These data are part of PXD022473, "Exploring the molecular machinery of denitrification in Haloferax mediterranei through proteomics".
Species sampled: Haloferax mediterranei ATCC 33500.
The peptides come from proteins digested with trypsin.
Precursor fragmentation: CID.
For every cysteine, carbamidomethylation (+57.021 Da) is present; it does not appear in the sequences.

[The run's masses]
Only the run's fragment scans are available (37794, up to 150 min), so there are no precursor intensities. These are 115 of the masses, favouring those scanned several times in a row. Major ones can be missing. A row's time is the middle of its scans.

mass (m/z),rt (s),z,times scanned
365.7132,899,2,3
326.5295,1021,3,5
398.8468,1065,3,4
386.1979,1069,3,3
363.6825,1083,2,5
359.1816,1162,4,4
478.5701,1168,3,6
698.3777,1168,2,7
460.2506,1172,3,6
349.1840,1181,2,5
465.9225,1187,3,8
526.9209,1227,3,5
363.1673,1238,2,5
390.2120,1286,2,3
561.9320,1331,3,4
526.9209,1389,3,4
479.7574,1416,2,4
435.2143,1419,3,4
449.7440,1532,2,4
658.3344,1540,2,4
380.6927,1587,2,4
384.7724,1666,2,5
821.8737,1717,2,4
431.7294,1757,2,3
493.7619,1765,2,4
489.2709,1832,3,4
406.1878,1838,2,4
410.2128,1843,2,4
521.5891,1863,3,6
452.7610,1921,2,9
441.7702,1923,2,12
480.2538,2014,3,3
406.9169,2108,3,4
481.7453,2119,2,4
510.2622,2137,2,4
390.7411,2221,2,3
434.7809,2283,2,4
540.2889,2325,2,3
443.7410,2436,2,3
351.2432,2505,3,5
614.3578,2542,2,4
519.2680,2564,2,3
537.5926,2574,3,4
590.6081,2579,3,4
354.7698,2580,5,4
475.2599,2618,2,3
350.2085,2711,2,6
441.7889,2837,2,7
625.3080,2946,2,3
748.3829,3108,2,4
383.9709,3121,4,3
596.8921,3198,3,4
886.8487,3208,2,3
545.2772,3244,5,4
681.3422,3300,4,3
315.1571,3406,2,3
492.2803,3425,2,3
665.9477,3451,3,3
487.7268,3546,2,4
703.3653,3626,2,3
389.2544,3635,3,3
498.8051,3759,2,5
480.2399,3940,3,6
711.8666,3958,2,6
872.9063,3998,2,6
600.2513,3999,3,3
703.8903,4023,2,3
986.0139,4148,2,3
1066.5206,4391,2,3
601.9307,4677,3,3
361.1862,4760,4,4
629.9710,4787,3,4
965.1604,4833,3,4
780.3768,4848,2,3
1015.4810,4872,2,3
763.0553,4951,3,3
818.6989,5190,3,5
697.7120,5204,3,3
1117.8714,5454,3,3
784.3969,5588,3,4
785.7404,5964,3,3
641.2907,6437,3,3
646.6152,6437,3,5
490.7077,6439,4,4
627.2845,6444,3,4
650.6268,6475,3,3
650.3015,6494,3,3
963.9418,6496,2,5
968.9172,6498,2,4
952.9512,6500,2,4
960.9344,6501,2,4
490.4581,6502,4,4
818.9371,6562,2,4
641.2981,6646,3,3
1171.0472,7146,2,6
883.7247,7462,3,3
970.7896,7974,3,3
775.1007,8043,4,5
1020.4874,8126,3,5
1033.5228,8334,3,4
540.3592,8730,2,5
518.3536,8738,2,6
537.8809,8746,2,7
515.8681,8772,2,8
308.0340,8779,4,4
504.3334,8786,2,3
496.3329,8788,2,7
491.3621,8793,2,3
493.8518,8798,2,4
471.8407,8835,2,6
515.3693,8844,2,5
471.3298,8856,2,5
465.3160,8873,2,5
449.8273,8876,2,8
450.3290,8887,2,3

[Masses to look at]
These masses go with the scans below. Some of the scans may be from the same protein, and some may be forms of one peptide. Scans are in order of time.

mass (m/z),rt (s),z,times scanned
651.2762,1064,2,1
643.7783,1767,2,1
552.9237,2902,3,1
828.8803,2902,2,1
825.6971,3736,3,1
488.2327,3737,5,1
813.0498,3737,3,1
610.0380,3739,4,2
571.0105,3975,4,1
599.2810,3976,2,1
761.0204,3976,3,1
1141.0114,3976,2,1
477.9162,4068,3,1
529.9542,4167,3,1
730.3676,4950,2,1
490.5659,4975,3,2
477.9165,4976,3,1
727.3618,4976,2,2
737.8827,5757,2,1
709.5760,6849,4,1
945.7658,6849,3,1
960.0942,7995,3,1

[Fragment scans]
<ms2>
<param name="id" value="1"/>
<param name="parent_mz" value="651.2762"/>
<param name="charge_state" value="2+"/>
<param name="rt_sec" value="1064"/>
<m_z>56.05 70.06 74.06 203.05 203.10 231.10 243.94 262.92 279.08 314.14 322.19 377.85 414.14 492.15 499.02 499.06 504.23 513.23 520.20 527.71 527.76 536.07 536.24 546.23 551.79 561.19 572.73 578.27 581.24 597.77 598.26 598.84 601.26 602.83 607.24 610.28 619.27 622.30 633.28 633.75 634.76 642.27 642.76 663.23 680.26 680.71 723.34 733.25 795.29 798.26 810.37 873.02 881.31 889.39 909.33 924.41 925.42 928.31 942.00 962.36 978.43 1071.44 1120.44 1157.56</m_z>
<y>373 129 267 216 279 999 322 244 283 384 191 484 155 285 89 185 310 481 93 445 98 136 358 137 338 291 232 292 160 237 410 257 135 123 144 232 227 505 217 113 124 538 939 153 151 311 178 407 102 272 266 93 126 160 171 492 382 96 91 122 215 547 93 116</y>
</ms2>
Ranked matches:
1. TEM(+15.99)NSTNDAFR	high, 99%
Protein: Gas vesicle protein C (gvpC, Q02228)
Fragment assignments:
mz,ion
203.10,a2
231.10,b2
314.14,b3-CH4SO
322.19,y2
504.23,y9-CH4SO 2+
527.71,y9-NH3 2+
536.24,y9 2+
561.19,b5-H2O
619.27,prec-CH4SO 2+
622.30,y5
642.27,prec-H2O 2+
642.76,prec-NH3 2+
663.23,b6-NH3
680.26,b6
723.34,y6
810.37,y7
909.33,b8
924.41,y8
962.36,b9-H2O
1071.44,y9

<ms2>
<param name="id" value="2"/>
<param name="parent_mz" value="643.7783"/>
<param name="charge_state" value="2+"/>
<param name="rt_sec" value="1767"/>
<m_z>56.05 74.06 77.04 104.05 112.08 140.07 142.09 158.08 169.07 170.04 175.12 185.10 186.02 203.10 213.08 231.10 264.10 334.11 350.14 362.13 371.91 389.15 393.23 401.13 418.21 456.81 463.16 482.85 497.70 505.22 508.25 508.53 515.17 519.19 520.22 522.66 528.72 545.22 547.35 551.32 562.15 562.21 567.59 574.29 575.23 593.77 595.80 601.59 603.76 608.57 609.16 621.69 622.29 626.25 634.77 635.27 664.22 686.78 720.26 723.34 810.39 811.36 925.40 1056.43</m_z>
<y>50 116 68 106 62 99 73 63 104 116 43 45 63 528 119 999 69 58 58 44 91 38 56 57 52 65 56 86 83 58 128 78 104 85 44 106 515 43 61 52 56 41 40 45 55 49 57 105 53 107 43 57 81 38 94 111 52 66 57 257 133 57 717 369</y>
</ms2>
Compared with scan 1, this peptide measures about 15.00 Da lighter. Recurring here: scan 1's b2, y5 and y6. Shifted by that mass: scan 1's y9 to 1056.43.
Ranked matches:
1. TEMN(+0.98)STNDAFR	medium, 75%
Protein: Gas vesicle protein C (gvpC, Q02228), if the peptide is right
Fragment assignments:
mz,ion
74.06,T immonium
104.05,M immonium
175.12,y1
203.10,a2
213.08,b2-H2O
231.10,b2
334.11,int MN(+0.98)S
362.13,b3
393.23,y3
508.25,y4
520.22,y9-NH3 2+
528.72,y9 2+
622.29,y5
634.77,prec-H2O 2+
635.27,prec-H2O 2+ 13C
723.34,y6
925.40,y8
1056.43,y9

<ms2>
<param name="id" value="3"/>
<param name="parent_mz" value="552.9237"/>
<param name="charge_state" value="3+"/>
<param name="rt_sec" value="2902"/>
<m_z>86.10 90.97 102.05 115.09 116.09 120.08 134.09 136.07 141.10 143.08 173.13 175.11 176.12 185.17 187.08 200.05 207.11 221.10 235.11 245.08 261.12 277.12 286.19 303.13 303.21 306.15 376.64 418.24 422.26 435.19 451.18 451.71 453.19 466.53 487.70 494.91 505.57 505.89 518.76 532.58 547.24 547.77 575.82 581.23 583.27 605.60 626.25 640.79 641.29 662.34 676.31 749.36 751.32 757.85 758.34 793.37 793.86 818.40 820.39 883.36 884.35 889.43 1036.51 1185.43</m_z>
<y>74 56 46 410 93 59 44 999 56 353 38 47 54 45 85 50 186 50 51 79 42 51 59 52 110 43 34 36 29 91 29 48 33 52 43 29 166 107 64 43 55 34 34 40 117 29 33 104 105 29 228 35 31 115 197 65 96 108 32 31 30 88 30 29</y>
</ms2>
Ranked matches:
1. AAYADEFAADVDDKR	high, 99%
Protein: Gas vesicle protein C (gvpC, Q02228)
Fragment assignments:
mz,ion
102.05,E immonium
115.09,a2
120.08,F immonium
136.07,Y immonium
143.08,b2
235.11,int AY
245.08,int DE
277.12,int EF
286.19,y2-NH3
303.21,y2
306.15,b3
418.24,y3
505.57,y13 3+
518.76,y9 2+
547.24,prec-NH3 3+
583.27,y10 2+
640.79,y11 2+
641.29,y11 2+ 13C
676.31,y12 2+
757.85,y13 2+
758.34,y13 2+ 13C
793.37,y14 2+
818.40,y7
889.43,y8
1036.51,y9

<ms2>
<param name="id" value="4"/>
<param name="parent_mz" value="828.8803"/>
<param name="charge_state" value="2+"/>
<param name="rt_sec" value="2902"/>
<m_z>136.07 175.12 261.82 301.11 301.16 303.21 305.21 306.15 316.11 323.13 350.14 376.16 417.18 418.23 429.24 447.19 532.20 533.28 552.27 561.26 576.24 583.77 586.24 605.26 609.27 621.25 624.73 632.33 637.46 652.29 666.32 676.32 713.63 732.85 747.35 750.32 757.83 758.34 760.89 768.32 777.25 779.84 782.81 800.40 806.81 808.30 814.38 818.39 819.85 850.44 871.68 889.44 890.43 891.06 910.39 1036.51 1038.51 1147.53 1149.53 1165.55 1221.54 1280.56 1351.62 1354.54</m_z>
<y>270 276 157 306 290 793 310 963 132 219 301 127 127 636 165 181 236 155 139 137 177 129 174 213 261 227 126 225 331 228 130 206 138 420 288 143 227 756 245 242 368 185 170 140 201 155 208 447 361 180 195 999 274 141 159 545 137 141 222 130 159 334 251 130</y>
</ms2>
The same neutral mass as scan 3, at another charge and at about the same time. Recurring here: scan 3's b3, y2, y3, y7, y8, y9 and y13 2+.
Ranked matches:
1. AAYADEFAADVDDKR	high, 99%
Protein: Gas vesicle protein C (gvpC, Q02228)
Fragment assignments:
mz,ion
136.07,Y immonium
175.12,y1
303.21,y2
306.15,b3
316.11,int ADE
418.23,y3
621.25,b6
632.33,y5
750.32,b7-H2O
757.83,y13 2+
768.32,b7
800.40,y7-H2O
818.39,y7
889.44,y8
910.39,b9
1036.51,y9
1147.53,y10-H2O
1165.55,y10
1280.56,y11
1351.62,y12
1354.54,b13

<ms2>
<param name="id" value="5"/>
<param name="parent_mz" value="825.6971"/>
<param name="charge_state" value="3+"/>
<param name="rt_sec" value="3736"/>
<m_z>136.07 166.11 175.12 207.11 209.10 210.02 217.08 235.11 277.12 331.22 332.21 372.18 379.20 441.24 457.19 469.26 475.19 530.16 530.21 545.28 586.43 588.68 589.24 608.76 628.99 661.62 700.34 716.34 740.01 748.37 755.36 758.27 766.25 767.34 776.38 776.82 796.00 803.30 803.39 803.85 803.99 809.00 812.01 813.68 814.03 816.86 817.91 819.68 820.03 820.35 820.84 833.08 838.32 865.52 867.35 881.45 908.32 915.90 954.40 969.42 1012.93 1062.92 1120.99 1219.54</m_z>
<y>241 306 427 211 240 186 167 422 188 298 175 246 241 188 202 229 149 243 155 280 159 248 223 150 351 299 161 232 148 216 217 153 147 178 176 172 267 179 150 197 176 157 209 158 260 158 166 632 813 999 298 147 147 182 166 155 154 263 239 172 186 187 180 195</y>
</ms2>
Ranked matches:
1. AYSEEFAADVEHFHTSVADRR plus a potassium ion in place of a proton (+37.956 Da), site not determined	very low, 30%
Protein: Gas vesicle protein C (gvpC, Q02228), if the peptide is right
Fragment assignments:
mz,ion
136.07,Y immonium
166.11,y2 2+
175.12,y1
207.11,a2
235.11,b2
331.22,y2
803.85,y13 2+
819.68,prec-H2O 3+
1120.99,y19 2+

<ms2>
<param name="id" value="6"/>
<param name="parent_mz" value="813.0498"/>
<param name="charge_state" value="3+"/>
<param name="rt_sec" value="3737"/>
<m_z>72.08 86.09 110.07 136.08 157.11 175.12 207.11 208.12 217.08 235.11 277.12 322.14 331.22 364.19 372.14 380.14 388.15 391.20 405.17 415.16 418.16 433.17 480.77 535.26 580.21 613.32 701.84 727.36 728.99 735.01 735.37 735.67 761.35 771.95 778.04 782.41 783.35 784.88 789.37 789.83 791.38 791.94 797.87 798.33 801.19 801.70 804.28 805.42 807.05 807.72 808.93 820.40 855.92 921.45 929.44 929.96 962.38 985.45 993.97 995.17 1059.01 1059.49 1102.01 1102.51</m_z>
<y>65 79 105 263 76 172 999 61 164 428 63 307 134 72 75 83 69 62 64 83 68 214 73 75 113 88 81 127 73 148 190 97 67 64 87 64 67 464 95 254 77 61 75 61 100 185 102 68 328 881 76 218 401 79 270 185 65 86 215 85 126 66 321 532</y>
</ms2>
Ranked matches:
1. AYSEEFAADVEHFHTSVADRR	high, 99%
Protein: Gas vesicle protein C (gvpC, Q02228)
Fragment assignments:
mz,ion
72.08,V immonium
110.07,H immonium
136.08,Y immonium
157.11,y1-H2O
175.12,y1
207.11,a2
217.08,int SE
235.11,b2
277.12,int EF
322.14,b3
331.22,y2
433.17,b4-H2O
580.21,b5
613.32,y10 2+
727.36,y12 2+
784.88,y13 2+
798.33,b7
807.05,prec-H2O 3+
820.40,y14 2+
855.92,y15 2+
929.44,y16 2+
985.45,y17-NH3 2+
993.97,y17 2+
1102.01,y19 2+
1102.51,y19 2+ 13C

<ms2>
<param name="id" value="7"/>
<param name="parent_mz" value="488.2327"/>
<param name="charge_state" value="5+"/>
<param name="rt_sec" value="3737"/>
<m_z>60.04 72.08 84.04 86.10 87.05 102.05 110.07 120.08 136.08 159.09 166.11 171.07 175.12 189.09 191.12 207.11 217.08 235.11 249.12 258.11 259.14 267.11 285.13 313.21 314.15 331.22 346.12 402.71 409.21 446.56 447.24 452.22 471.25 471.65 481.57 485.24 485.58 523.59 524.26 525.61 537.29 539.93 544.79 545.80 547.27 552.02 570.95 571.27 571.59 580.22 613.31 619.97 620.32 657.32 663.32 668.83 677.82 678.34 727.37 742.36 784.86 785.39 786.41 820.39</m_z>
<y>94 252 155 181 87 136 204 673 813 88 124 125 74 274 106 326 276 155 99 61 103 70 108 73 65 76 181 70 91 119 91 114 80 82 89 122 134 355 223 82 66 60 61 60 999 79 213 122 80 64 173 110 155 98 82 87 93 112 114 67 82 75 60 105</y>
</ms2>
The same neutral mass as scan 6, in a different charge state and at about the same time. Recurring here: that scan's b2, b5, y1, y2, y10 2+, y12 2+ and y14 2+.
Ranked matches:
1. AYSEEFAADVEHFHTSVADRR	high, 99%
Protein: Gas vesicle protein C (gvpC, Q02228)
Fragment assignments:
mz,ion
60.04,S immonium
72.08,V immonium
110.07,H immonium
120.08,F immonium
136.08,Y immonium
166.11,y2 2+
175.12,y1
189.09,int TS
207.11,a2
217.08,int SE
235.11,b2
258.11,int AAD
259.14,y4 2+
285.13,int HF
331.22,y2
346.12,int SEE
409.21,y10 3+
452.22,y11 3+
471.25,y8 2+
485.24,y12 3+
485.58,y12 3+ 13C
523.59,y13 3+
544.79,y9 2+
547.27,y14 3+
570.95,y15 3+
580.22,b5
613.31,y10 2+
619.97,y16 3+
668.83,y11-H2O 2+
677.82,y11 2+
727.37,y12 2+
786.41,y7-H2O
820.39,y14 2+

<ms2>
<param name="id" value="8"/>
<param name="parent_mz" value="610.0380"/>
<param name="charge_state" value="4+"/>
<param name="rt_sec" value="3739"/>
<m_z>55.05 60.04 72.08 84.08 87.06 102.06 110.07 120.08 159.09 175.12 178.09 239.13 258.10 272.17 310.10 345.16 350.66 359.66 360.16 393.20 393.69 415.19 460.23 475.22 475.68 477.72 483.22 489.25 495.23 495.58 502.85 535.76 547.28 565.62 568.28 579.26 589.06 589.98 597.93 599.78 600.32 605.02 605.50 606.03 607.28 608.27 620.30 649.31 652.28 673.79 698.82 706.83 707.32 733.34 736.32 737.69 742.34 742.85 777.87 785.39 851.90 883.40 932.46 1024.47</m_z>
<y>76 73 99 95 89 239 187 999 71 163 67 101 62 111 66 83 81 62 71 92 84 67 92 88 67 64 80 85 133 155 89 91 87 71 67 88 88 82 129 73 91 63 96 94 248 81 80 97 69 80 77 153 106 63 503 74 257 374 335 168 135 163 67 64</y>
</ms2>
Ranked matches:
1. RAYSEEFAADVEHFHTSVADR	high, 99%
Protein: Gas vesicle protein C (gvpC, Q02228)
Fragment assignments:
mz,ion
72.08,V immonium
102.06,E immonium
110.07,H immonium
120.08,F immonium
175.12,y1
359.66,b6-H2O 2+
393.20,y7 2+
460.23,b4-H2O
477.72,b8 2+
495.23,y13 3+
547.28,y5
599.78,y10 2+
607.28,b5
620.30,b11 2+
649.31,y11 2+
706.83,y12 2+
733.34,y13-H2O 2+
736.32,b6
742.34,y13 2+
742.85,y13 2+ 13C
777.87,y14 2+
785.39,y7
883.40,b7
932.46,y8

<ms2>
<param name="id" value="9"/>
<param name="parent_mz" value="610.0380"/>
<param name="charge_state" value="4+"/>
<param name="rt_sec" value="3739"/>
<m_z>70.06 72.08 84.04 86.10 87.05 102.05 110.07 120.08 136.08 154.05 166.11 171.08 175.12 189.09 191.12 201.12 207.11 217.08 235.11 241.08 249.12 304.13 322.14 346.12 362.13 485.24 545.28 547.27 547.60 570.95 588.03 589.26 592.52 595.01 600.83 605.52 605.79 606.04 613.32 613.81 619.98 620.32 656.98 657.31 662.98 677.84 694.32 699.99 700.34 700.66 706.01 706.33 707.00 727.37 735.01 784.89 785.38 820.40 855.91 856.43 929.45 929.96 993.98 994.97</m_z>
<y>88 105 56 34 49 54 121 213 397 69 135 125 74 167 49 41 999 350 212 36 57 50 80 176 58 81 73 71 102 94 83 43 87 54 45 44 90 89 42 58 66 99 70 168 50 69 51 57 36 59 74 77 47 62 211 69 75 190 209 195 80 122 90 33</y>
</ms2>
The same neutral mass as scan 7, in a different charge state and at about the same time. Recurring here: scan 7's y10 2+, y11 2+, y12 2+, y12 3+, y14 2+, y14 3+, y15 3+ and y16 3+.
Ranked matches:
1. AYSEEFAADVEHFHTSVADRR	high, 99%
Protein: Gas vesicle protein C (gvpC, Q02228)
Fragment assignments:
mz,ion
72.08,V immonium
84.04,E-H2O immonium
102.05,E immonium
110.07,H immonium
120.08,F immonium
136.08,Y immonium
166.11,y2 2+
171.08,int TS-H2O
175.12,y1
189.09,int TS
207.11,a2
217.08,int SE
235.11,b2
304.13,b3-H2O
322.14,b3
346.12,int SEE
485.24,y12 3+
547.27,y14 3+
570.95,y15 3+
605.52,prec-H2O 4+
605.79,prec-NH3 4+
613.32,y10 2+
619.98,y16 3+
620.32,y16 3+ 13C
662.98,y17 3+
677.84,y11 2+
706.01,y18 3+
727.37,y12 2+
735.01,y19 3+
784.89,y13 2+
820.40,y14 2+
855.91,y15 2+
929.45,y16 2+
929.96,y16 2+ 13C
993.98,y17 2+

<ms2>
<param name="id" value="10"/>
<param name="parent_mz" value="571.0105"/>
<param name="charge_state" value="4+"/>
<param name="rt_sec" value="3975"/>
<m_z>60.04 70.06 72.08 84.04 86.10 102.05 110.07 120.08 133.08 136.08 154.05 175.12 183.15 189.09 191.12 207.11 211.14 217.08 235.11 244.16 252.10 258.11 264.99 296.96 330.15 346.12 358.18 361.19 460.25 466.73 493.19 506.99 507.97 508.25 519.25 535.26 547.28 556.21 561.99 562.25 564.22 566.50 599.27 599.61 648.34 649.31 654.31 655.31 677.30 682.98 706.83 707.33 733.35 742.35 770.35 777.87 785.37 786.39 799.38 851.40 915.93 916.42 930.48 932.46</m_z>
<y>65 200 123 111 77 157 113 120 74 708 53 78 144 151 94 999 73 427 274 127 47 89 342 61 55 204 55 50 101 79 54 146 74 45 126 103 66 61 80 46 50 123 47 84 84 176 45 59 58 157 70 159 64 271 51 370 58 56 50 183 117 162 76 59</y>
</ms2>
Compared with scan 8, this peptide measures about 156.11 Da lighter. Shared peaks include scan 8's y1, y5, y8, y11 2+, y12 2+, y13 2+ and y14 2+.
Ranked matches:
1. AYSEEFAADVEHFHTSVADR	high, 99%
Protein: Gas vesicle protein C (gvpC, Q02228)
Fragment assignments:
mz,ion
72.08,V immonium
84.04,E-H2O immonium
102.05,E immonium
110.07,H immonium
120.08,F immonium
136.08,Y immonium
175.12,y1
189.09,int TS
207.11,a2
217.08,int SE
235.11,b2
258.11,int AAD
346.12,int SEE
361.19,y3
460.25,y4
466.73,y8 2+
493.19,int SEEF
535.26,y9 2+
547.28,y5
566.50,prec-H2O 4+
648.34,y6
649.31,y11 2+
682.98,y18 3+
706.83,y12 2+
733.35,y13-H2O 2+
742.35,y13 2+
777.87,y14 2+
851.40,y15 2+
915.93,y16 2+
916.42,y16 2+ 13C
932.46,y8

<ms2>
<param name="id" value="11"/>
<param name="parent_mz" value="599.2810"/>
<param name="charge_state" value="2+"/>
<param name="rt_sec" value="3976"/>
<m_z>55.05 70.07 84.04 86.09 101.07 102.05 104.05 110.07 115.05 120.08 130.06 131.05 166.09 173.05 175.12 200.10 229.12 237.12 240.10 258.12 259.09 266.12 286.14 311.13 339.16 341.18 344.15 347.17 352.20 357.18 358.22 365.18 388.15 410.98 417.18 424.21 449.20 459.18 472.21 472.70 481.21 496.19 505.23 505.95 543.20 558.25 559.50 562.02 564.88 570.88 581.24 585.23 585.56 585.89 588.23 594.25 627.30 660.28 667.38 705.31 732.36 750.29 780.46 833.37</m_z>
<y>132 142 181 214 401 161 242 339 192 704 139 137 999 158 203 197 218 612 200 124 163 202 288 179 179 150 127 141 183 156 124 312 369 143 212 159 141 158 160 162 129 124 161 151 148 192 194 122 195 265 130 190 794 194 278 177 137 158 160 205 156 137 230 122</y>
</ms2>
Ranked matches:
1. EEFAEVQQAF	high, 99%
Protein: Gas vesicle protein C (gvpC, Q02228)
Fragment assignments:
mz,ion
101.07,Q immonium
102.05,a1
166.09,y1
237.12,y2
259.09,b2
365.18,y3
388.15,b3-H2O
459.18,b4-H2O
588.23,b5-H2O
705.31,b6
833.37,b7

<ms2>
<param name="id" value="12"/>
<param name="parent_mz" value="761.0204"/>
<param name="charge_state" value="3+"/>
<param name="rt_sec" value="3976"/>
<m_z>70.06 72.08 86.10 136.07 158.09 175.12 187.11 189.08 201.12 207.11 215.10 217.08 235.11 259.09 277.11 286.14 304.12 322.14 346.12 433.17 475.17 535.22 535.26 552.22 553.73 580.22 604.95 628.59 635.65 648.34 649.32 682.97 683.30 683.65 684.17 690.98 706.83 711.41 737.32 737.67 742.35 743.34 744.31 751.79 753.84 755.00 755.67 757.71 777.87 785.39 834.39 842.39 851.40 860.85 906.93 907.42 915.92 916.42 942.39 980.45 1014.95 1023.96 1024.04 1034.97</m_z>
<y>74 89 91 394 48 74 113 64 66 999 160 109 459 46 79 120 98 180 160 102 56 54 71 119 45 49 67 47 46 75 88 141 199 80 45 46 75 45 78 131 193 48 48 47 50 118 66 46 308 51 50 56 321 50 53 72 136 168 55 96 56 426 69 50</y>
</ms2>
The same neutral mass as scan 10, at another charge and at about the same time. Shared peaks include that scan's y9 2+, y11 2+, y12 2+, y13 2+, y14 2+, y15 2+, y16 2+ and y18 3+.
Ranked matches:
1. AYSEEFAADVEHFHTSVADR	fairly high, 90%
Protein: Gas vesicle protein C (gvpC, Q02228)
Fragment assignments:
mz,ion
72.08,V immonium
136.07,Y immonium
158.09,y1-NH3
175.12,y1
187.11,int SV
207.11,a2
215.10,int DV
217.08,int SE
235.11,b2
259.09,int EE
286.14,int ADV
304.12,b3-H2O
322.14,b3
346.12,int SEE
433.17,b4-H2O
535.26,y9 2+
580.22,b5
648.34,y6
649.32,y11 2+
682.97,y18 3+
683.30,y18 3+ 13C
706.83,y12 2+
742.35,y13 2+
755.00,prec-H2O 3+
777.87,y14 2+
785.39,y7
842.39,y15-H2O 2+
851.40,y15 2+
906.93,y16-H2O 2+
907.42,y16-NH3 2+
915.92,y16 2+
916.42,y16 2+ 13C
980.45,y17 2+
1014.95,y18-H2O 2+
1023.96,y18 2+

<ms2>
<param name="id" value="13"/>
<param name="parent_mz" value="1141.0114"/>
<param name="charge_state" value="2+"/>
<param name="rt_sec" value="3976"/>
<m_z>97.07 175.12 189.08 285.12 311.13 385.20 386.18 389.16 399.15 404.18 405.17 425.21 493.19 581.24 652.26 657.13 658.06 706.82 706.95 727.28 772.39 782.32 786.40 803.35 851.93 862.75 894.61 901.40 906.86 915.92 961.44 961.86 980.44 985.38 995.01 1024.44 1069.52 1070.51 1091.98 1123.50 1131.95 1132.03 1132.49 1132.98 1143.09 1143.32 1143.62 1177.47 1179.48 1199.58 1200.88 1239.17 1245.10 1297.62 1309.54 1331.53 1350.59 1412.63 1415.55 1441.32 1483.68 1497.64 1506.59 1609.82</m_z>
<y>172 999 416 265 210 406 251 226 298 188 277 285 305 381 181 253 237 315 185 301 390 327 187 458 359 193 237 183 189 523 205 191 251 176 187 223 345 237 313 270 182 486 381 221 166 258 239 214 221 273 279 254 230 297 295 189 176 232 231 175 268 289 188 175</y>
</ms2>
Same neutral mass as scan 10, in a different charge state and at about the same time. Recurring here: that scan's y1, y12 2+ and y16 2+.
Ranked matches:
1. AYSEEFAADVEHFHTSVADR	fairly high, 90%
Protein: Gas vesicle protein C (gvpC, Q02228)
Fragment assignments:
mz,ion
175.12,y1
386.18,int FHT
405.17,int FAAD
425.21,int HTSV
493.19,int SEEF
706.82,y12 2+
727.28,b6
915.92,y16 2+
980.44,y17 2+
1069.52,y9
1132.49,prec-NH3 2+
1297.62,y11
1331.53,b12-H2O
1412.63,y12
1483.68,y13

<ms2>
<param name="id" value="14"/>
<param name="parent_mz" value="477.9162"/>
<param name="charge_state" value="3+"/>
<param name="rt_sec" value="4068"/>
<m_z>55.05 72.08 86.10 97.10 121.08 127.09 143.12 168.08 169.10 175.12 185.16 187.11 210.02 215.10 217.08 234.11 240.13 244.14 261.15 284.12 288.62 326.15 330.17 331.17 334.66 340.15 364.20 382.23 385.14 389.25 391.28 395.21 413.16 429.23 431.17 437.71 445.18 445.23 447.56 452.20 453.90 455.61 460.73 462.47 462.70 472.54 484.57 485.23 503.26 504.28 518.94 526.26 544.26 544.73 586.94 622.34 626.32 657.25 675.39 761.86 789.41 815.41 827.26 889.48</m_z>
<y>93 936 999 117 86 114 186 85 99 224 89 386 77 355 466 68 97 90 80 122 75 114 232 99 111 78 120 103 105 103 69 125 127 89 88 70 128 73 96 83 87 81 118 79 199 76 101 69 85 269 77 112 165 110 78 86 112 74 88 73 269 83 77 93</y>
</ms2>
Ranked matches:
1. DVSELVDGIDTLR	high, 99%
Protein: Gas vesicle protein C (gvpC, Q02228)
Fragment assignments:
mz,ion
72.08,V immonium
86.10,L/I immonium
175.12,y1
187.11,a2
215.10,b2
217.08,int SE
284.12,b3-H2O
389.25,y3
395.21,y7 2+
413.16,b4-H2O
431.17,b4
504.28,y4
526.26,b5-H2O
544.26,b5
789.41,y7

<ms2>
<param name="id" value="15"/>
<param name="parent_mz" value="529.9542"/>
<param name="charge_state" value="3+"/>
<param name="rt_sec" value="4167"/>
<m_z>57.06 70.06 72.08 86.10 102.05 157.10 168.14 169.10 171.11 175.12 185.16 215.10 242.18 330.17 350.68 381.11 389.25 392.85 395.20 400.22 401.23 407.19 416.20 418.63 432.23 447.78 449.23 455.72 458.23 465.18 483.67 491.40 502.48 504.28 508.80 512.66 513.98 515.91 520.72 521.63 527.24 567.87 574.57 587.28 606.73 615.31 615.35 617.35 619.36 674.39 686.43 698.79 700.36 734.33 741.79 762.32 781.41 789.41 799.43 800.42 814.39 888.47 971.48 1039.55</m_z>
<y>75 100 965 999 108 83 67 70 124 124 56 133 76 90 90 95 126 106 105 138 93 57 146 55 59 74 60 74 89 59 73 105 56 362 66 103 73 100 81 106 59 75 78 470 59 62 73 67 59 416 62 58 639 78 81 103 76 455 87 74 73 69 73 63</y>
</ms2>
Against scan 14, the neutral mass is about 156.11 Da heavier. Shared peaks include scan 14's y1, y3, y4, y7 and y7 2+. Shifted by that mass: scan 14's b4 to 587.28 (b5 here), b5 to 700.36 (b6 here).
Ranked matches:
1. RDVSELVDGIDTLR	high, 99%
Protein: Gas vesicle protein C (gvpC, Q02228)
Fragment assignments:
mz,ion
72.08,V immonium
86.10,L/I immonium
102.05,E immonium
175.12,y1
215.10,int DV
350.68,b6 2+
389.25,y3
395.20,y7 2+
400.22,b7 2+
458.23,b4
504.28,y4
587.28,b5
617.35,y5
674.39,y6
700.36,b6
781.41,b7-H2O
789.41,y7
799.43,b7
888.47,y8
971.48,b9

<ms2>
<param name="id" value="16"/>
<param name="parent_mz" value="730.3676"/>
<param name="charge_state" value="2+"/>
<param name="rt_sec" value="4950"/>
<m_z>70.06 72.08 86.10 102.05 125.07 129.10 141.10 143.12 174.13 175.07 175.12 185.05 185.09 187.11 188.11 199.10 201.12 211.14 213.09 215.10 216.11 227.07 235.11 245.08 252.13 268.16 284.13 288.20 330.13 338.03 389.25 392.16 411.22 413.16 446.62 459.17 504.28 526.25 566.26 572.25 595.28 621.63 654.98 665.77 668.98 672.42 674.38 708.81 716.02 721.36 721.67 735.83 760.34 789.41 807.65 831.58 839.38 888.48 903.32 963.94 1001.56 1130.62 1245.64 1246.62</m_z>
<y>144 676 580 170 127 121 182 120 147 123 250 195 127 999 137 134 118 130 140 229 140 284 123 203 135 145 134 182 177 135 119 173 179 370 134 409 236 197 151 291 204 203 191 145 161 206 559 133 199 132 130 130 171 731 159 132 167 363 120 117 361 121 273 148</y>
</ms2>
Relative to scan 14, the neutral mass is about 27.99 Da heavier. Shared peaks include that scan's y1, y3, y4 and y7. Shifted by that mass: that scan's b4 to 459.17, b5 to 572.25.
Ranked matches:
1. DVS(+27.99)ELVDGIDTLR	medium, 80%
2. (+27.99)-DVSELVDGIDTLR	very low, 10%
The site of the modification is ambiguous.
Protein: Gas vesicle protein C (gvpC, Q02228)
Fragment assignments (first sequence):
mz,ion
72.08,V immonium
86.10,L/I immonium
102.05,E immonium
175.12,y1
187.11,a2
288.20,y2
330.13,b3
389.25,y3
459.17,b4
504.28,y4
572.25,b5
674.38,y6
721.36,prec-H2O 2+
789.41,y7
888.48,y8
1001.56,y9
1130.62,y10
1245.64,y11

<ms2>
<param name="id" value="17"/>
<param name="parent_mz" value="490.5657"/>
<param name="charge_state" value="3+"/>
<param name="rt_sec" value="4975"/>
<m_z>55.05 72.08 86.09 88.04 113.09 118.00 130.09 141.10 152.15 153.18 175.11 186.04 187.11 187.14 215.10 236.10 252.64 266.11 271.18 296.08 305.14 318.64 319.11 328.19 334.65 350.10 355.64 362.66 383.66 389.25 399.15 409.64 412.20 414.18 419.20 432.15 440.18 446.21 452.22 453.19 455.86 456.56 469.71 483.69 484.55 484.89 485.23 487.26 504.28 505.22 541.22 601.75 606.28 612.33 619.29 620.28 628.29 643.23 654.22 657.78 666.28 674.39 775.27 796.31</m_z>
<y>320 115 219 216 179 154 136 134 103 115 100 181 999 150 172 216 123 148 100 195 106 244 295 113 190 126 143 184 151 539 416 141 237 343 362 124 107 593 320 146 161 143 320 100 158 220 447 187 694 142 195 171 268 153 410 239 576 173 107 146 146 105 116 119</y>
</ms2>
Ranked matches:
1. DVSELVDGIDTLR with a calcium ion in place of two protons (+37.947 Da); the site is not settled	very low, 35%
Protein: Gas vesicle protein C (gvpC, Q02228), if the peptide is right
Fragment assignments:
mz,ion
72.08,V immonium
86.09,L/I immonium
88.04,a1
187.11,a2
215.10,b2
252.64,y4 2+
271.18,y2-NH3
389.25,y3
414.18,y7 2+
419.20,y11 3+
484.55,prec-H2O 3+
484.89,prec-NH3 3+
487.26,y4-NH3
504.28,y4
619.29,y11-H2O 2+
628.29,y11 2+
674.39,y6
796.31,b7

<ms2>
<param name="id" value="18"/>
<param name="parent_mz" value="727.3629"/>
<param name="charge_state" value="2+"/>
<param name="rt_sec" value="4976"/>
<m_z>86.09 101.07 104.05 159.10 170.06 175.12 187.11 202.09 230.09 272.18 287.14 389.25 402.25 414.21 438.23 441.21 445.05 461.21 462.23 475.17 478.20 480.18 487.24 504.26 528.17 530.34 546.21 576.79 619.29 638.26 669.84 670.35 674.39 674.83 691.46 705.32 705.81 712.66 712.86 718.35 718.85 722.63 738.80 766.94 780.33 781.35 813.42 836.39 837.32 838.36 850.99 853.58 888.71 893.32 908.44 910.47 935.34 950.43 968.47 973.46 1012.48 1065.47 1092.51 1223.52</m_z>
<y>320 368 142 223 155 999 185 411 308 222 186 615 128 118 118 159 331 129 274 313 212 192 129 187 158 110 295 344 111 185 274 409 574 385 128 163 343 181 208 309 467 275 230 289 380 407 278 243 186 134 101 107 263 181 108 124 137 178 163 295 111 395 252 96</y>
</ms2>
Ranked matches: none found

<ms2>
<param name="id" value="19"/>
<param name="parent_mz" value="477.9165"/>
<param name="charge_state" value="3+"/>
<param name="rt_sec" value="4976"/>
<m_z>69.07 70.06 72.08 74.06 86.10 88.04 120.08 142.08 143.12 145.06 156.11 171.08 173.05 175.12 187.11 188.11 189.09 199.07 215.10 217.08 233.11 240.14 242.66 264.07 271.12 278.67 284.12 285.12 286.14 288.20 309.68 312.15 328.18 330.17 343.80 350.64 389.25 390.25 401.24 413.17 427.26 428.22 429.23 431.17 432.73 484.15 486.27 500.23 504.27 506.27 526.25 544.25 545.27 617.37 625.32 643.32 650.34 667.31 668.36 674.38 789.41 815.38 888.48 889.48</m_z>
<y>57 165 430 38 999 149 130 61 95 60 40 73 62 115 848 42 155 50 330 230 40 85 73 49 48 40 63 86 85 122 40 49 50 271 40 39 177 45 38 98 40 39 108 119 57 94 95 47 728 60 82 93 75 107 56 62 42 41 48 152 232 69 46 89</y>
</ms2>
The same precursor as scan 14, but 15 min later. The peaks in common include that scan's b2, b4, b5, y1, y3, y4 and y7.
Ranked matches:
1. DVSELVDGIDTLR	high, 99%
Protein: Gas vesicle protein C (gvpC, Q02228)
Fragment assignments:
mz,ion
72.08,V immonium
74.06,T immonium
86.10,L/I immonium
88.04,a1
173.05,int DG
175.12,y1
187.11,a2
189.09,int SE-CO
215.10,b2
217.08,int SE
284.12,b3-H2O
286.14,int DGI
288.20,y2
330.17,int SEL
389.25,y3
413.17,b4-H2O
429.23,int VSEL
431.17,b4
486.27,y4-H2O
504.27,y4
526.25,b5-H2O
544.25,b5
617.37,y5
625.32,b6-H2O
643.32,b6
650.34,y12-NH3 2+
674.38,y6
789.41,y7
815.38,b8
888.48,y8

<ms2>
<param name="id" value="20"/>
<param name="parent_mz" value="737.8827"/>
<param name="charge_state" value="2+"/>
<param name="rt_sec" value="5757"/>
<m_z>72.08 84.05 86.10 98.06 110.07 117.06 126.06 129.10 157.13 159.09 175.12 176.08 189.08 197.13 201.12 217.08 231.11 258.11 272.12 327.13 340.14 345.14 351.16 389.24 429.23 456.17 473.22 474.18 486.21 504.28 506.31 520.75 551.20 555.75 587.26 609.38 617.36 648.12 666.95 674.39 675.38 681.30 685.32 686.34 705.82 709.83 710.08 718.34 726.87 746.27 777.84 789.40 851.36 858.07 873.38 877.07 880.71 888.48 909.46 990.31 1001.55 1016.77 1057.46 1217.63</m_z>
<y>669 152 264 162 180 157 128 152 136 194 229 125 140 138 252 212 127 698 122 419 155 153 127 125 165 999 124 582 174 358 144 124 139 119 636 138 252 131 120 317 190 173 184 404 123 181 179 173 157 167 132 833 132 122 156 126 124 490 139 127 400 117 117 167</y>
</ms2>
Relative to scan 19, the neutral mass is about 43.02 Da heavier. Shared peaks include that scan's y1, y3, y4, y5, y6, y7 and y8. Shifted by that mass: that scan's b5 to 587.26, b6 to 686.34.
Ranked matches:
1. (+43.01)-DVSELVDGIDTLR	fairly high, 90%
Protein: Gas vesicle protein C (gvpC, Q02228)
Fragment assignments:
mz,ion
72.08,V immonium
86.10,L/I immonium
175.12,y1
189.08,int SE-CO
217.08,int SE
258.11,b2
327.13,b3-H2O
345.14,b3
389.24,y3
429.23,int VSEL
456.17,b4-H2O
474.18,b4
504.28,y4
587.26,b5
617.36,y5
674.39,y6
686.34,b6
789.40,y7
888.48,y8
1001.55,y9
1217.63,y11

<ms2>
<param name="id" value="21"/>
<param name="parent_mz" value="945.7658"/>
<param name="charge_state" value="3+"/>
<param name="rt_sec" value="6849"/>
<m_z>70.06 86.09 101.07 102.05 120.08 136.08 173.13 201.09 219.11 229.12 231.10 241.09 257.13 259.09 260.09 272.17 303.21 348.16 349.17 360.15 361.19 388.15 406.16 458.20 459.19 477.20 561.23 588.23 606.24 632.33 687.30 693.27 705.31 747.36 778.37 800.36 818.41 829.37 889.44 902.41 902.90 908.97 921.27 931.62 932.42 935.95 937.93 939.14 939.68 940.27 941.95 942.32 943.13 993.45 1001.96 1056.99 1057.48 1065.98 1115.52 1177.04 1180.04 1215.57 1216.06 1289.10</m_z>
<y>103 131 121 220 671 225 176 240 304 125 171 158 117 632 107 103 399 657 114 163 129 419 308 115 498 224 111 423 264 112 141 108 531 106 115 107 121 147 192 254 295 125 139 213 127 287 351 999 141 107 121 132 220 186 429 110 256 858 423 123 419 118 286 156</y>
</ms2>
Compared with scan 3, this peptide measures about 1178.53 Da heavier. Recurring here: scan 3's y2, y7 and y8.
Ranked matches:
1. EEFAEVQQAFAAYADEFAADVDDKR	high, 99%
Protein: Gas vesicle protein C (gvpC, Q02228)
Fragment assignments:
mz,ion
101.07,Q immonium
102.05,a1
120.08,F immonium
136.08,Y immonium
201.09,int AE
219.11,int FA
229.12,int EV
231.10,a2
259.09,b2
303.21,y2
348.16,int EFA
361.19,int AFAA
388.15,b3-H2O
406.16,b3
459.19,b4-H2O
477.20,b4
588.23,b5-H2O
606.24,b5
632.33,y5
687.30,b6-H2O
705.31,b6
747.36,y6
818.41,y7
889.44,y8
902.41,y16 2+
937.93,y17 2+
993.45,y18-NH3 2+
1001.96,y18 2+
1056.99,y19-H2O 2+
1057.48,y19-NH3 2+
1065.98,y19 2+
1115.52,y20 2+
1180.04,y21 2+
1215.57,y22 2+
1289.10,y23 2+

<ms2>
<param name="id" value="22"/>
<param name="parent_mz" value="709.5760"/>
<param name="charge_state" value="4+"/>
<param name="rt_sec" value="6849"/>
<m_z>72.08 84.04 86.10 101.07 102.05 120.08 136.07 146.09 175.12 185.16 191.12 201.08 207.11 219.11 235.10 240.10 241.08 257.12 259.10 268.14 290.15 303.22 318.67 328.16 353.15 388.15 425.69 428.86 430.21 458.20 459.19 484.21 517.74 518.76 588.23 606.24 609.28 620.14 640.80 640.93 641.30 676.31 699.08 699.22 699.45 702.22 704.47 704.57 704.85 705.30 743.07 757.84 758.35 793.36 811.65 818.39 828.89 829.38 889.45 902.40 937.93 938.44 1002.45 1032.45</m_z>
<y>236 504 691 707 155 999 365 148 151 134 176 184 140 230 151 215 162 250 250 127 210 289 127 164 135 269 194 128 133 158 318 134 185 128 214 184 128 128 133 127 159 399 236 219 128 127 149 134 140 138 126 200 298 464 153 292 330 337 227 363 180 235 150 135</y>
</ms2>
Same neutral mass as scan 21, at another charge and at about the same time. The peaks in common include scan 21's b2, b5, b6, y2, y8, y16 2+ and y17 2+.
Ranked matches:
1. EEFAEVQQAFAAYADEFAADVDDKR	high, 99%
Protein: Gas vesicle protein C (gvpC, Q02228)
Fragment assignments:
mz,ion
72.08,V immonium
84.04,E-H2O immonium
101.07,Q immonium
102.05,a1
120.08,F immonium
136.07,Y immonium
175.12,y1
241.08,b2-H2O
257.12,int QQ
259.10,b2
290.15,int AFA
303.22,y2
328.16,int QQA
388.15,b3-H2O
459.19,b4-H2O
518.76,y9 2+
588.23,b5-H2O
606.24,b5
640.80,y11 2+
641.30,y11 2+ 13C
676.31,y12 2+
705.30,b6
757.84,y13 2+
758.35,y13 2+ 13C
793.36,y14 2+
818.39,y7
828.89,y15 2+
889.45,y8
902.40,y16 2+
937.93,y17 2+
1032.45,b9

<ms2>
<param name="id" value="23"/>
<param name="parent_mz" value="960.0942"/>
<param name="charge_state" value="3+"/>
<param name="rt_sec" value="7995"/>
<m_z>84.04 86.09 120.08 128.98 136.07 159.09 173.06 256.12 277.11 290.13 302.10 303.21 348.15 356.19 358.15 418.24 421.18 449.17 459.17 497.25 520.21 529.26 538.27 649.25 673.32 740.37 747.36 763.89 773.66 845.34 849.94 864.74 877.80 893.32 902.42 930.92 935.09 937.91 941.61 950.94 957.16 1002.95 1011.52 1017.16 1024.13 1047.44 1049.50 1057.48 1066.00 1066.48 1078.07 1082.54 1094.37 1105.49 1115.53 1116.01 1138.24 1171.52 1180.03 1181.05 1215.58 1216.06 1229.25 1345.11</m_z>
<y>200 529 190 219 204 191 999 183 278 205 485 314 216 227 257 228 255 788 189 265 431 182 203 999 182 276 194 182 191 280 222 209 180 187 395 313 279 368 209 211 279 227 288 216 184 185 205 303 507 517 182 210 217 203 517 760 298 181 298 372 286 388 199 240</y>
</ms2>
Ranked matches:
1. (+43.01)-EEFAEVQQAFAAYADEFAADVDDKR	low, 40%
Protein: Gas vesicle protein C (gvpC, Q02228), if the peptide is right
Fragment assignments:
mz,ion
120.08,F immonium
173.06,b1
302.10,b2
303.21,y2
418.24,y3
421.18,a3
449.17,b3
520.21,b4
649.25,b5
747.36,y6
902.42,y16 2+
1057.48,b9-H2O
1066.00,y19 2+
1115.53,y20 2+
1171.52,y21-NH3 2+
1180.03,y21 2+
1215.58,y22 2+
1345.11,y24-NH3 2+

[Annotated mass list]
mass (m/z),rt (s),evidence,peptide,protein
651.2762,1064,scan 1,TEM(+15.99)NSTNDAFR,gvpC
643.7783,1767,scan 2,TEMN(+0.98)STNDAFR (uncertain),"gvpC, if the peptide is right"
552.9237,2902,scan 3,AAYADEFAADVDDKR,gvpC
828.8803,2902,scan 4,AAYADEFAADVDDKR,gvpC
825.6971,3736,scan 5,"AYSEEFAADVEHFHTSVADRR plus a potassium ion in place of a proton (+37.956 Da), site not determined (only a guess)","gvpC, if the peptide is right"
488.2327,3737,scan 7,AYSEEFAADVEHFHTSVADRR,gvpC
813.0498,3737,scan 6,AYSEEFAADVEHFHTSVADRR,gvpC
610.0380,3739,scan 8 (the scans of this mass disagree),RAYSEEFAADVEHFHTSVADR,gvpC
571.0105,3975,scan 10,AYSEEFAADVEHFHTSVADR,gvpC
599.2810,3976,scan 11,EEFAEVQQAF,gvpC
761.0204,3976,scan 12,AYSEEFAADVEHFHTSVADR,gvpC
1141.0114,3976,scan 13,AYSEEFAADVEHFHTSVADR,gvpC
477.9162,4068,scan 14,DVSELVDGIDTLR,gvpC
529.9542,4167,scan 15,RDVSELVDGIDTLR,gvpC
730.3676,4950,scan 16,DVS(+27.99)ELVDGIDTLR (site uncertain),gvpC
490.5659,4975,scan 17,"DVSELVDGIDTLR plus a calcium ion in place of two protons (+37.947 Da), site not determined (only a guess)","gvpC, if the peptide is right"
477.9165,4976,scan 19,DVSELVDGIDTLR,gvpC
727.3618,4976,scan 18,unknown,-
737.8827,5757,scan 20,(+43.01)-DVSELVDGIDTLR,gvpC
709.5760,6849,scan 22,EEFAEVQQAFAAYADEFAADVDDKR,gvpC
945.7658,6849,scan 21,EEFAEVQQAFAAYADEFAADVDDKR,gvpC
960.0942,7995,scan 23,(+43.01)-EEFAEVQQAFAAYADEFAADVDDKR (only a guess),"gvpC, if the peptide is right"

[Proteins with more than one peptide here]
- Scans 1, 3, 4, 6, 7, 8, 9, 10, 11, 12, 13, 14, 15, 16, 19, 20, 21 and 22: 9 peptides of Gas vesicle protein C (gvpC, Q02228). These scans cover residues 15-84 of its 381 residues. Scans 2, 5, 17 and 23 may belong here too.